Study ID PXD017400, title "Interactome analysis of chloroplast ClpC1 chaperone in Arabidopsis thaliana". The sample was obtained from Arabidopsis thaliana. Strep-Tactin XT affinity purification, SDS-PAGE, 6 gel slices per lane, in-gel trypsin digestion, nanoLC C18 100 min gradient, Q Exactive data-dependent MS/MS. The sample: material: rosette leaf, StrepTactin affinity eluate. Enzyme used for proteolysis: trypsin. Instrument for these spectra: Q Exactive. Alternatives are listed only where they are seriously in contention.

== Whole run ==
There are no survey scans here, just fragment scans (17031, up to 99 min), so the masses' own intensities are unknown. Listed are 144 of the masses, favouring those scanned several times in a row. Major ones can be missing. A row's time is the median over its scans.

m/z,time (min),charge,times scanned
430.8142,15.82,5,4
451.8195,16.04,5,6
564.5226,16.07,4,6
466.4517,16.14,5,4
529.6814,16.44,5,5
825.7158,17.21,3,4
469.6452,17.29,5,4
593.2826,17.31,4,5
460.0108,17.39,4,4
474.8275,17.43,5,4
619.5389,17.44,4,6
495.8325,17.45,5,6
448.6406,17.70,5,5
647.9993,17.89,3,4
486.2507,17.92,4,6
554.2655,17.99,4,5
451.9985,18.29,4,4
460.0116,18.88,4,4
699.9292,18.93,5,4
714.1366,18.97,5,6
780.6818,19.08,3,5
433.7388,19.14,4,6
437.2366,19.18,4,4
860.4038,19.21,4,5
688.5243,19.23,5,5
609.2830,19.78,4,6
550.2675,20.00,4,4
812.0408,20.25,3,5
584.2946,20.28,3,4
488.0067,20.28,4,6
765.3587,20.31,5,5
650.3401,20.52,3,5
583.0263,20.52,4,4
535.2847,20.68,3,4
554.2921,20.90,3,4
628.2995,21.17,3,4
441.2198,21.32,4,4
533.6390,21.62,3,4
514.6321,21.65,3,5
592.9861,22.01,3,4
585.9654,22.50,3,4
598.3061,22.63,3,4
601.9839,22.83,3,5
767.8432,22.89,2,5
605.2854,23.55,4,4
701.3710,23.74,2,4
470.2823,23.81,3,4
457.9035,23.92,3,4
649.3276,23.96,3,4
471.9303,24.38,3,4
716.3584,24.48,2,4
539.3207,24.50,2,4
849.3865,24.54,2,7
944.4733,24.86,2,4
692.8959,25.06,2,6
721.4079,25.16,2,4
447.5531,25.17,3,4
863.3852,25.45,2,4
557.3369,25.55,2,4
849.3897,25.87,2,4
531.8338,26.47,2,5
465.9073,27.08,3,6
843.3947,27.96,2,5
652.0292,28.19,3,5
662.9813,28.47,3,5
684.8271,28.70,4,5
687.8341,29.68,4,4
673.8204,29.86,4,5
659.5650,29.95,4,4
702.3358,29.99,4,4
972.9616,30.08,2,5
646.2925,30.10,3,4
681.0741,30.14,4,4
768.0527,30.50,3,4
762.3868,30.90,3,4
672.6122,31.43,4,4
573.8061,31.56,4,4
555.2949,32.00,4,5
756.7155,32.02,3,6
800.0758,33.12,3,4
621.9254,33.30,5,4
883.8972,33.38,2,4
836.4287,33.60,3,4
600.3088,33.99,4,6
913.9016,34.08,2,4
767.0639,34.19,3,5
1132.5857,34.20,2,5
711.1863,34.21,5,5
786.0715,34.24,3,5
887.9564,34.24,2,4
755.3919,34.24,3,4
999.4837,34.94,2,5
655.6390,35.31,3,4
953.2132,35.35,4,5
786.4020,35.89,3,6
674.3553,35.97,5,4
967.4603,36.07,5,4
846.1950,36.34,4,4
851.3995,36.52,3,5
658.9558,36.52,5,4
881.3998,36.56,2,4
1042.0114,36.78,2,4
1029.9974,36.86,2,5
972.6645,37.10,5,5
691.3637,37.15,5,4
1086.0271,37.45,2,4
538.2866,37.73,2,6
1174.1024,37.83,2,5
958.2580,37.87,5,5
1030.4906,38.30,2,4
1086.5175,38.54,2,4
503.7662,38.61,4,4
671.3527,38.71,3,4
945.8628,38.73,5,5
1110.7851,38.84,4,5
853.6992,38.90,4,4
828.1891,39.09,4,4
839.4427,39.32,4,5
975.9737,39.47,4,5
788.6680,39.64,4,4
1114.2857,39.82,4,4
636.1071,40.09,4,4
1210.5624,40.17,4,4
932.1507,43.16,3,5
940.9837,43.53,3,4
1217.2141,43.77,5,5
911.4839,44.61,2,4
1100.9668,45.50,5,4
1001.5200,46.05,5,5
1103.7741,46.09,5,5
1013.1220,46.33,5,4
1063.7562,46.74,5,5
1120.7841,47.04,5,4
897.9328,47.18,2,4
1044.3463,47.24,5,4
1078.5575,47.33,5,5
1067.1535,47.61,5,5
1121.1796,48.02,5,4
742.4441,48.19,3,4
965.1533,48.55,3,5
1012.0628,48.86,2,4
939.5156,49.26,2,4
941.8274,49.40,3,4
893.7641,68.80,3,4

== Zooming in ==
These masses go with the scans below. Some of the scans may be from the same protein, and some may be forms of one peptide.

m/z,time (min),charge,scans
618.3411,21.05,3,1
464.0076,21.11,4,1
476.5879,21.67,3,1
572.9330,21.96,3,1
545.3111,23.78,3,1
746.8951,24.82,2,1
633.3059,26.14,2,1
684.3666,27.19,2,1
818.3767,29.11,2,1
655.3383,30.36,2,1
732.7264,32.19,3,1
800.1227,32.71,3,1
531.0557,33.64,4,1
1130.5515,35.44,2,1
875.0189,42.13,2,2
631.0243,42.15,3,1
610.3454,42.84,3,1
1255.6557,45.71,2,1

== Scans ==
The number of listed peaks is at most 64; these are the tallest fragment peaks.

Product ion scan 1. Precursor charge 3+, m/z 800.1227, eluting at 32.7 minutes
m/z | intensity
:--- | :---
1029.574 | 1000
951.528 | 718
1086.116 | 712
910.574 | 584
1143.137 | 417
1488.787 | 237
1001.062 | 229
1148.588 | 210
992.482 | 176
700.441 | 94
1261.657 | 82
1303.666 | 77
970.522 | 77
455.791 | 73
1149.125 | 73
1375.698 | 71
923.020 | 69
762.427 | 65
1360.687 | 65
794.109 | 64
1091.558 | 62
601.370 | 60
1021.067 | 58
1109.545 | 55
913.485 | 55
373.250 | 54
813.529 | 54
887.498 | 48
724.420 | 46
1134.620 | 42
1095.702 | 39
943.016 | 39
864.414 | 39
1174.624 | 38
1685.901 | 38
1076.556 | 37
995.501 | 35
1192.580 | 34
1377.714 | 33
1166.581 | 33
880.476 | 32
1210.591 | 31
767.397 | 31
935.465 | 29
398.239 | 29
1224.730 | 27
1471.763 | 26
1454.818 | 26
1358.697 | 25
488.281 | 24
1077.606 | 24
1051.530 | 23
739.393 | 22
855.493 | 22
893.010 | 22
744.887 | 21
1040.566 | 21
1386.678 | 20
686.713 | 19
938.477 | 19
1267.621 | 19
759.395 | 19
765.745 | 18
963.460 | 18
Labelled peaks:
ion	m/z
y3 +VVR	373.25
y4 +D	488.28
y5 +L	601.37
y6 +V	700.44
y7 +L	813.53
y8 +P	910.57
y8(2+)	455.79
y10 +GK	1095.70
y11 +E	1224.73
y13 +TE	1454.82
y15(2+) +YR	887.50
y16(2+) +A	923.02
y17(2+) +G	951.53
y18(2+) +V	1001.06
y19(2+) +G	1029.57
y19(3+)	686.71
y20(2+) +L	1086.12
y21(2+) +N	1143.14
y21(3+)	762.43
b4	398.24
b11	1174.62
b12 +E	1303.67
b13 +G	1360.69
b14 +K	1488.79
b14(2+)	744.89
y17-NH3(2+)	943.02
y19-NH3(2+)	1021.07
y20-NH3(2+)	1077.61
y21-NH3(2+)	1134.62
b14-NH3	1471.76
parent-H2O(3+)	794.11
Possible identities: {"INLGVGAYRTEEGKPLVLDVVR": "confident"}
Source protein: Aspartate aminotransferase, cytoplasmic isozyme 1 (ASP2, P46645)

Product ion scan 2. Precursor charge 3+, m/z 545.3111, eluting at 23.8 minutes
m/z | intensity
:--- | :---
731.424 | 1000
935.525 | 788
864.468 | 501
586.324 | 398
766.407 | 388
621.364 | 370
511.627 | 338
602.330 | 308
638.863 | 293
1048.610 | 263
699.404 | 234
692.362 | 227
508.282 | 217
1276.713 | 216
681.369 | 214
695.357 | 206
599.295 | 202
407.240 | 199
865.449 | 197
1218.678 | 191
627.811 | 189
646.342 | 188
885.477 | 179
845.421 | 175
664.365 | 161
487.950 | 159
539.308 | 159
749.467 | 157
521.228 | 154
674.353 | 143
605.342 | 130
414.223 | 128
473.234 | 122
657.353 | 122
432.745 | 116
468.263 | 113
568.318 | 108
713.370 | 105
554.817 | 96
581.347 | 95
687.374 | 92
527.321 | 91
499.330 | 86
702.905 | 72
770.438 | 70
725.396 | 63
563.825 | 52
Labelled peaks:
ion	m/z
y4	508.28
y5 +L	621.36
y6 +K	749.47
y7 +D	864.47
y7(2+)	432.75
y8 +A	935.53
y8(2+)	468.26
y9 +I	1048.61
y10(2+) +L	581.35
y11 +D	1276.71
y11(2+)	638.86
y12(2+) +K	702.91
y13(2+) +G	731.42
y13(3+)	487.95
y14(3+) +A	511.63
b5	473.23
b6 +L	586.32
b7 +I	699.40
b8 +A	770.44
b9 +D	885.48
b11(2+) +KL	563.83
b6-H2O	568.32
b11-H2O(2+)	554.82
b12-H2O(2+)	605.34
b13-NH3(2+)	687.37
parent-H2O(3+)	539.31
Possible identities: {"TAGKDLIADKLTYPK": "confident"}
Source protein: Heterodimeric geranylgeranyl pyrophosphate synthase large subunit 1, chloroplastic (GGPPS1, P34802) (or a close relative)

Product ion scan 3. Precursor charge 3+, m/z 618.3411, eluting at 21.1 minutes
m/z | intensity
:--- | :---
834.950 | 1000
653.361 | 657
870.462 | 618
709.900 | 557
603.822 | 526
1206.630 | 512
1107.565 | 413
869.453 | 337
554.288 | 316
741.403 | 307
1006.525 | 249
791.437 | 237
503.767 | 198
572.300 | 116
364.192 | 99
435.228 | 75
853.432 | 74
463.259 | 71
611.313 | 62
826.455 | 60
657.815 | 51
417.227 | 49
Labelled peaks:
ion	m/z
y6	741.40
y7 +Q	869.45
y8 +H	1006.53
y8(2+)	503.77
y9 +T	1107.57
y9(2+)	554.29
y10 +V	1206.63
y10(2+)	603.82
y11(2+) +V	653.36
y12(2+) +L	709.90
y13(2+) +Y	791.44
y14(2+) +S	834.95
y15(2+) +A	870.46
b4	435.23
internal SYLV	463.26
Possible identities: {"IASYLVVTHQHSTIQR": "confident"}
Source protein: Protein TRIGALACTOSYLDIACYLGLYCEROL 3, chloroplastic (TGD3, Q9AT00)

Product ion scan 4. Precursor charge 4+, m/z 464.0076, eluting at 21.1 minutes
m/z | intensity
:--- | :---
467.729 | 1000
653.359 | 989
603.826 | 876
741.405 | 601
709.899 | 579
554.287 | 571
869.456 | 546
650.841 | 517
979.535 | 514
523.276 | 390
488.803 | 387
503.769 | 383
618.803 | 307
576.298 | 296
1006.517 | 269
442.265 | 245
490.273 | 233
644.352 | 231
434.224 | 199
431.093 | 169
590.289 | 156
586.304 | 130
The same neutral mass as scan 3, in a different charge state and at about the same time. Shared peaks include that scan's y6, y7, y8, y8(2+), y9(2+), y10(2+), y11(2+) and y12(2+).
Labelled peaks:
ion	m/z
y6	741.41
y7 +Q	869.46
y8 +H	1006.52
y8(2+)	503.77
y9(2+) +T	554.29
y10(2+) +V	603.83
y11(2+) +V	653.36
y12(2+) +L	709.90
y11-H2O(2+)	644.35
Possible identities: {"IASYLVVTHQHSTIQR": "fairly confident"}
Source protein: Protein TRIGALACTOSYLDIACYLGLYCEROL 3, chloroplastic (TGD3, Q9AT00)

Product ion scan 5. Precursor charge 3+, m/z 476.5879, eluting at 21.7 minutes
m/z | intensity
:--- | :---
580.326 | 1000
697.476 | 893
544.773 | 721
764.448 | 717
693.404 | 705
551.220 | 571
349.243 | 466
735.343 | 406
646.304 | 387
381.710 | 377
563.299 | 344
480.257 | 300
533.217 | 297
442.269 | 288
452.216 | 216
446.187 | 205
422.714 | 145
Labelled peaks:
ion	m/z
y4	580.33
y5 +I	693.40
y6 +A	764.45
b4	551.22
b6 +IA	735.34
y4-NH3	563.30
b3-H2O	446.19
b4-H2O	533.22
b5-H2O	646.30
Possible identities: {"HYYSIAINYRK": "fairly confident"}
Source protein: 26S proteasome non-ATPase regulatory subunit 14 homolog (RPN11, Q9LT08)

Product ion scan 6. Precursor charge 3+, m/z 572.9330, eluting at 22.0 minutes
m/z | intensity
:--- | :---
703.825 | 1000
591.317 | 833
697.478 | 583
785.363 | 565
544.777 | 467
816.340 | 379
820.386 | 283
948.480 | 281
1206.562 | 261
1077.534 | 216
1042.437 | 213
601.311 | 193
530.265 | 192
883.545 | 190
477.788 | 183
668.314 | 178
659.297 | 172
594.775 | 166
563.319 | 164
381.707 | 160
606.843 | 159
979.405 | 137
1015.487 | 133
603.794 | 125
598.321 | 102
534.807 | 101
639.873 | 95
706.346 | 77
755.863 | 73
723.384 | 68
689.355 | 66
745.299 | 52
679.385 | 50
Labelled peaks:
ion	m/z
y5	591.32
y6 +D	706.35
y7 +N	820.39
y8 +K	948.48
y9 +E	1077.53
y10 +E	1206.56
y10(2+)	603.79
y11(2+) +E	668.31
y12(2+) +A	703.83
y13(2+) +Y	785.36
y9-H2O(2+)	530.27
y10-H2O(2+)	594.78
y11-H2O(2+)	659.30
Possible identities: {"FYAEEEKNDPEFAK": "confident"}
Source protein: Phosphoglycerate kinase 3, cytosolic (PGK3, Q9SAJ4)

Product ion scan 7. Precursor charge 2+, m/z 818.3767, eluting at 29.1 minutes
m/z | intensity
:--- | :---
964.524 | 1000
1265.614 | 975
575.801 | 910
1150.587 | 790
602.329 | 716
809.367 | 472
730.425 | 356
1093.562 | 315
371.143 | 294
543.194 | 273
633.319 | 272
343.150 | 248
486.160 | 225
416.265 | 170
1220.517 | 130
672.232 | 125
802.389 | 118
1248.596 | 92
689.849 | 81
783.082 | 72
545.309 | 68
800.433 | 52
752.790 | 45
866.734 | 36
Labelled peaks:
ion	m/z
y3 +LQR	416.27
y4 +E	545.31
y5 +G	602.33
y6 +K	730.43
y8 +FS	964.52
y9 +E	1093.56
y10 +G	1150.59
y10(2+)	575.80
y11 +D	1265.61
y11(2+)	633.32
y12(2+) +I	689.85
b3 +C(+57.02)N(-17.03)I	371.14
b4 +D	486.16
b5 +G	543.19
b6 +E	672.23
b11	1220.52
y7-NH3	800.43
y11-NH3	1248.60
a3	343.15
parent-H2O(2+)	809.37
Possible identities: {"C(+57.02)N(-17.03)IDGEFSKGELQR": "fairly confident"}
Source protein: Branched-chain-amino-acid aminotransferase 3, chloroplastic (BCAT3, Q9M401)

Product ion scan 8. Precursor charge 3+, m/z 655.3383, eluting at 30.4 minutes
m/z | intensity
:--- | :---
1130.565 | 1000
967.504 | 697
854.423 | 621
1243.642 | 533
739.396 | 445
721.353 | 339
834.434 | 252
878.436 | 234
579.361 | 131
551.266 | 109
Labelled peaks:
ion	m/z
y4	579.36
y5 +C(+57.02)	739.40
y6 +D	854.42
y7 +L	967.50
y8 +Y	1130.57
y9 +L	1243.64
b7	721.35
b8 +L	834.43
Possible identities: {"AKGYSDVLYLDC(+57.02)IYKR": "fairly confident"}
Source protein: Branched-chain-amino-acid aminotransferase 3, chloroplastic (BCAT3, Q9M401)

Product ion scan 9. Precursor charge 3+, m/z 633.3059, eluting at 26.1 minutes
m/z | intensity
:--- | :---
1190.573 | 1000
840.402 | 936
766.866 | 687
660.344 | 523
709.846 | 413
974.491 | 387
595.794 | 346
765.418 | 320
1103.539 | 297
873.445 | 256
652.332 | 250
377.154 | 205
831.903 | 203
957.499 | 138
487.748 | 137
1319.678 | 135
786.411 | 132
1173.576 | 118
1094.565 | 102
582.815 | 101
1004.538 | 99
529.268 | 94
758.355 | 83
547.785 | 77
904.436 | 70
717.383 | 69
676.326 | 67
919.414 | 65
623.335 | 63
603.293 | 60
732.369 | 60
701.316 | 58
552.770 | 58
Labelled peaks:
ion	m/z
y4	529.27
y6 +KE	786.41
y7 +S	873.45
y8 +T	974.49
y8(2+)	487.75
y9 +E	1103.54
y10 +S	1190.57
y10(2+)	595.79
y11(2+) +I	652.33
y12(2+) +D	709.85
y13(2+) +N	766.87
y14(2+) +F	840.40
y13-NH3(2+)	758.36
Possible identities: {"AFFNDISETSKEQEPR": "confident"}
Source protein: NAD(P)-binding Rossmann-fold superfamily protein (At3g20790, A0A384L043)

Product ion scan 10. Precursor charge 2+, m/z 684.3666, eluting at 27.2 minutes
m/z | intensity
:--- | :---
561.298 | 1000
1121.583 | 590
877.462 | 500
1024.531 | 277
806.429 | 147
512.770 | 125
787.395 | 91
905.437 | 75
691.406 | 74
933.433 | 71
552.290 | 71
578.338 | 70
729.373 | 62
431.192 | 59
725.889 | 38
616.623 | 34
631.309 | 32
Labelled peaks:
ion	m/z
y6	691.41
y7 +D	806.43
y8 +A	877.46
y9 +F	1024.53
y9(2+)	512.77
y10 +P	1121.58
y10(2+)	561.30
y10-H2O(2+)	552.29
internal PFAD	431.19
Possible identities: {"FVPFADLKDTSK": "fairly confident"}
Source protein: MATH domain-containing protein (AXX17_At3g30800, A0A178VE46)

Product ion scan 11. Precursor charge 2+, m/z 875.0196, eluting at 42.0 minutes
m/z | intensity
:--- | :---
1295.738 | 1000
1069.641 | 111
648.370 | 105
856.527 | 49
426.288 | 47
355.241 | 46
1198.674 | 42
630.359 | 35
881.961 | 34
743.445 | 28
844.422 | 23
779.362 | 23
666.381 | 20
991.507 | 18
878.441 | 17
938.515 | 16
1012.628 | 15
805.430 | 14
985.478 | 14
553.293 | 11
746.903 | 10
Labelled peaks:
ion	m/z
y5	630.36
y6 +L	743.45
y7 +L	856.53
y10 +GGV	1069.64
y11 +E	1198.67
y12 +P	1295.74
y12(2+)	648.37
Possible identities: {"LVAGLPEGGVLLLENVR": "fairly confident"}
Source protein: Phosphoglycerate kinase 3, cytosolic (PGK3, Q9SAJ4)

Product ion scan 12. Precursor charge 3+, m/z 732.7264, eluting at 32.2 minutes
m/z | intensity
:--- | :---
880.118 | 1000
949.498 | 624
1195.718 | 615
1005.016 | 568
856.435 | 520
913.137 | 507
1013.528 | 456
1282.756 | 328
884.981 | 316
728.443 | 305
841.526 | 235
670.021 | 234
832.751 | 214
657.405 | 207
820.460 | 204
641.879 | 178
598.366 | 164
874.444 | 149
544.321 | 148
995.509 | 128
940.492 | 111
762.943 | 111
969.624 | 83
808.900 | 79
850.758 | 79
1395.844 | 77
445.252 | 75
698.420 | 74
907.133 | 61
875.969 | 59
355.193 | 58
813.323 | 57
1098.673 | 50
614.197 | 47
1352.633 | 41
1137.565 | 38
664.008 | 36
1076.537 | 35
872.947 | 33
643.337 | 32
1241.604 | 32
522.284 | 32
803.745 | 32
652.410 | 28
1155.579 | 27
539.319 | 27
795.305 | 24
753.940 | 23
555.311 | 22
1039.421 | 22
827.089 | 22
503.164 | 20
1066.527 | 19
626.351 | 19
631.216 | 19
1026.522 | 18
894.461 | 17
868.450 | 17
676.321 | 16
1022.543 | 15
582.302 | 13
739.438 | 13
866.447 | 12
Labelled peaks:
ion	m/z
y4	445.25
y5 +V	544.32
y6 +I	657.41
y7 +A	728.44
y8 +L	841.53
y9 +K	969.62
y10 +E	1098.67
y11 +P	1195.72
y11(2+)	598.37
y12 +S	1282.76
y12(2+)	641.88
y13 +L	1395.84
y13(2+)	698.42
y14(2+) +E	762.94
y15(2+) +D	820.46
y16(2+) +E	884.98
y17(2+) +E	949.50
y18(2+) +Q	1013.53
y14-H2O(2+)	753.94
y16-H2O(2+)	875.97
y17-H2O(2+)	940.49
y18-NH3(2+)	1005.02
internal EEDE	503.16
internal PEKLA	539.32
Possible identities: {"AVQEEDELSPEKLAIVNVGR": "confident"}
Source protein: 26S proteasome non-ATPase regulatory subunit 14 homolog (RPN11, Q9LT08)

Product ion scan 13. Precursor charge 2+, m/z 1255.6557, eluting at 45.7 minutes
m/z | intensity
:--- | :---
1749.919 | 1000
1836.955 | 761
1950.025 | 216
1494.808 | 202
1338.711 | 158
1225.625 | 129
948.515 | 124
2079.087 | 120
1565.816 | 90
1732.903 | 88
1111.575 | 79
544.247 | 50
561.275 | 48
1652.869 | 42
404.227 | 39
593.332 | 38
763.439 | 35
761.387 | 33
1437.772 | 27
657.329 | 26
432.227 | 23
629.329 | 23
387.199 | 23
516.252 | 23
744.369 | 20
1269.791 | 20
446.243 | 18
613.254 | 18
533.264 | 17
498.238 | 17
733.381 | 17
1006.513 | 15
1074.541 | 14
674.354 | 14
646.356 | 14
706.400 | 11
Labelled peaks:
ion	m/z
y5	593.33
y7 +GL	763.44
y9 +GQ	948.52
y10 +Y	1111.58
y11 +N	1225.63
y12 +L	1338.71
y13 +V	1437.77
y14 +G	1494.81
y15 +A	1565.82
y16 +S	1652.87
y17 +P	1749.92
y18 +S	1836.96
y19 +I	1950.03
y20 +E	2079.09
b4	432.23
b5 +E	561.28
b6 +I	674.35
b7 +S	761.39
y17-NH3	1732.90
b5-NH3	544.25
b6-NH3	657.33
b7-NH3	744.37
a6	646.36
internal QGLF	446.24
Possible identities: {"FGNIEISPSAGVLNYGQGLFEGLK": "confident"}
Source protein: Branched-chain-amino-acid aminotransferase 3, chloroplastic (BCAT3, Q9M401)

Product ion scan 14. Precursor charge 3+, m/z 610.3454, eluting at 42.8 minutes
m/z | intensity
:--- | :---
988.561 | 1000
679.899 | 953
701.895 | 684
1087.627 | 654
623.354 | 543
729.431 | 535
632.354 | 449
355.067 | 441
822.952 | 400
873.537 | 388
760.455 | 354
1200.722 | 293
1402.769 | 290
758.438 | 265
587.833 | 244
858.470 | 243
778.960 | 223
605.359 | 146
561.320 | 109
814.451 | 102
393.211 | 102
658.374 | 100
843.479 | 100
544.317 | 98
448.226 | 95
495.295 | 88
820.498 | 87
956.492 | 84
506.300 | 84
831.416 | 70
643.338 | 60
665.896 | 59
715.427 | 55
Labelled peaks:
ion	m/z
y3 +WSR	448.23
y4 +I	561.32
y5 +A	632.35
y6 +K	760.46
y7 +L	873.54
y8 +D	988.56
y9 +V	1087.63
y9(2+)	544.32
y10 +L	1200.72
y11(2+) +D	658.37
y12 +S	1402.77
y12(2+)	701.90
y13(2+) +I	758.44
y14(2+) +E	822.95
y15(2+) +A	858.47
b9	956.49
y14-NH3(2+)	814.45
Possible identities: {"LAEISDLVDLKAIWSR": "confident"}
Source protein: NAD(P)-binding Rossmann-fold superfamily protein (At3g20790, A0A384L043)

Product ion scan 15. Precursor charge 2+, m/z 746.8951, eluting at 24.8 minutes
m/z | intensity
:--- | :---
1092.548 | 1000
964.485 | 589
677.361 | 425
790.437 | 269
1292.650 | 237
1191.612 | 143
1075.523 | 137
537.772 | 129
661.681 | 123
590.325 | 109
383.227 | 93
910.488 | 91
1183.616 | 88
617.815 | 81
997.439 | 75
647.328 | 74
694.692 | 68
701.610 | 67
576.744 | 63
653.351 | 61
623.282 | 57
Labelled peaks:
ion	m/z
y6	590.33
y7 +S	677.36
y8 +L	790.44
y9 +C(+71.04)	964.49
y10 +Q	1092.55
y11 +V	1191.61
y12 +T	1292.65
y10-NH3	1075.52
y10-H2O(2+)	537.77
b4-H2O	383.23
Possible identities: {"VTTVQC(+71.04)LSGTGSLR": "fairly confident"}
Source protein: Aspartate aminotransferase, cytoplasmic isozyme 1 (ASP2, P46645)

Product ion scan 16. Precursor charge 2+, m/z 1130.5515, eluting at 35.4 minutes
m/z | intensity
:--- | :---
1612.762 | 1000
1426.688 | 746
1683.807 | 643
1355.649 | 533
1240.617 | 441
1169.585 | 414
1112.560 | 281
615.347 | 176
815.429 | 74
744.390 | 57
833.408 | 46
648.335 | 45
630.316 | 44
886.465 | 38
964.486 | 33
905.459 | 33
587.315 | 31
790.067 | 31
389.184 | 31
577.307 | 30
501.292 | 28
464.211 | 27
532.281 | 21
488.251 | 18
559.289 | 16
Labelled peaks:
ion	m/z
y5	615.35
y6 +E	744.39
y7 +A	815.43
y8 +A	886.47
y10 +PE	1112.56
y11 +G	1169.59
y12 +A	1240.62
y13 +D	1355.65
y14 +A	1426.69
y15 +W	1612.76
y16 +A	1683.81
b4	464.21
b5 +L	577.31
b6 +A	648.34
b8 +WA	905.46
y16-H2O(2+)	833.41
b5-H2O	559.29
Possible identities: {"FTSQLAWADAGPEAAEPEITR": "confident"}
Source protein: Eukaryotic translation initiation factor 3 subunit M (F14P3.15, Q8W4A0)

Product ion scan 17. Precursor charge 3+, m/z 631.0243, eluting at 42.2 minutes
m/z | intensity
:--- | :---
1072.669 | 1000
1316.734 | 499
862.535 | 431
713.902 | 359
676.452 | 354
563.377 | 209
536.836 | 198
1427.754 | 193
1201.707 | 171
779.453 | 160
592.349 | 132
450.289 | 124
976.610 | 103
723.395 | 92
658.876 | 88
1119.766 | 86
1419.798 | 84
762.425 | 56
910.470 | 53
Labelled peaks:
ion	m/z
y3 +FKR	450.29
y4 +I	563.38
y5 +I	676.45
y6 +W	862.54
y8 +PL	1072.67
y8(2+)	536.84
y9 +E	1201.71
y10 +D	1316.73
y10(2+)	658.88
y12(2+) +IQ	779.45
y9-H2O(2+)	592.35
y11-NH3	1427.75
y11-H2O(2+)	713.90
Possible identities: {"YAVIQDEPLWIIFKR": "confident"}
Source protein: Probable pectate lyase 22 (At5g63180, Q93Z25)

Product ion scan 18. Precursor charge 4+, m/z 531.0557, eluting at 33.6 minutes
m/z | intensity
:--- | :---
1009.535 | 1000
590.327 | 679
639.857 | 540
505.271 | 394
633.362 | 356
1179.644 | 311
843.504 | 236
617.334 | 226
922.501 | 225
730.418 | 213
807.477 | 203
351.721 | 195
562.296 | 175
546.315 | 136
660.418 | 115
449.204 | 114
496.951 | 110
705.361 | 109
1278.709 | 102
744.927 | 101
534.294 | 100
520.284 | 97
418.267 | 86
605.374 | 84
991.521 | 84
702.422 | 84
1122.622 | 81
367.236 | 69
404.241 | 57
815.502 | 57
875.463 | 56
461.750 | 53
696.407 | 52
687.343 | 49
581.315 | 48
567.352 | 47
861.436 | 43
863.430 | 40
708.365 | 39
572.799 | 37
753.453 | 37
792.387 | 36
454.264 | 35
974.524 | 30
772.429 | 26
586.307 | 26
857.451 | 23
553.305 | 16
Labelled peaks:
ion	m/z
y4	418.27
y7 +FNK	807.48
y7(2+)	404.24
y8 +D	922.50
y8(2+)	461.75
y9 +S	1009.54
y9(2+)	505.27
y10 +I	1122.62
y11 +G	1179.64
y11(2+)	590.33
y12 +V	1278.71
y12(2+)	639.86
y13(2+) +I	696.41
y14(2+) +P	744.93
y14(3+)	496.95
b4	520.28
b5 +I	633.36
b6 +P	730.42
b7 +I	843.50
y9-H2O	991.52
y10-NH3(2+)	553.31
y11-H2O(2+)	581.32
a6	702.42
a7	815.50
internal PIVG	367.24
internal KEYI	534.29
internal PIVGIS	567.35
Possible identities: {"VKEYIPIVGISDFNKLSAK": "confident"}
Source protein: Aspartate aminotransferase, cytoplasmic isozyme 1 (ASP2, P46645)

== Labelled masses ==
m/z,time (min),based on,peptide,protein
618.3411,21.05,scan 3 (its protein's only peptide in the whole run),IASYLVVTHQHSTIQR,TGD3 (rests on one peptide)
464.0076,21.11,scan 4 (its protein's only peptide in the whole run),IASYLVVTHQHSTIQR,TGD3 (rests on one peptide)
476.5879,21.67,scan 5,HYYSIAINYRK,RPN11
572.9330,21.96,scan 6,FYAEEEKNDPEFAK,PGK3
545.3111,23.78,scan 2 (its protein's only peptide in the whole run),TAGKDLIADKLTYPK,GGPPS1 (or a close relative) (rests on one peptide)
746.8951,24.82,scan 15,VTTVQC(+71.04)LSGTGSLR,ASP2
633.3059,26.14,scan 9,AFFNDISETSKEQEPR,NAD(P)-binding Rossmann-fold superfamily protein (A0A384L043)
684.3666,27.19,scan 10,FVPFADLKDTSK,MATH domain-containing protein (A0A178VE46)
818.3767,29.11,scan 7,C(+57.02)N(-17.03)IDGEFSKGELQR,BCAT3
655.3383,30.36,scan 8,AKGYSDVLYLDC(+57.02)IYKR,BCAT3
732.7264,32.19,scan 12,AVQEEDELSPEKLAIVNVGR,RPN11
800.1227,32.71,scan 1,INLGVGAYRTEEGKPLVLDVVR,ASP2
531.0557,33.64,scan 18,VKEYIPIVGISDFNKLSAK,ASP2
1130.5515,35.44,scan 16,FTSQLAWADAGPEAAEPEITR,F14P3.15
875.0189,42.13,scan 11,LVAGLPEGGVLLLENVR,PGK3
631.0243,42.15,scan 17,YAVIQDEPLWIIFKR,At5g63180
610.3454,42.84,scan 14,LAEISDLVDLKAIWSR,NAD(P)-binding Rossmann-fold superfamily protein (A0A384L043)
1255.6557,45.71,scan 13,FGNIEISPSAGVLNYGQGLFEGLK,BCAT3

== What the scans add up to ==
- Scans 1, 15 and 18: 3 peptides of Aspartate aminotransferase, cytoplasmic isozyme 1 (ASP2, P46645). These scans cover residues 32-53, 66-84 and 99-112 of its 405 residues.
- Scans 5 and 12: 2 peptides of 26S proteasome non-ATPase regulatory subunit 14 homolog (RPN11, Q9LT08). These scans cover residues 198-208 and 257-276 of its 308 residues.
- Scans 6 and 11: 2 peptides of Phosphoglycerate kinase 3, cytosolic (PGK3, Q9SAJ4). These scans cover residues 106-136 of its 401 residues.
- Scans 7, 8 and 13: 3 peptides of Branched-chain-amino-acid aminotransferase 3, chloroplastic (BCAT3, Q9M401). These scans cover residues 99-136 and 276-291 of its 413 residues.
- Scans 9 and 14: 2 peptides of NAD(P)-binding Rossmann-fold superfamily protein (At3g20790, A0A384L043). These scans cover residues 26-41 and 308-323 of its 355 residues.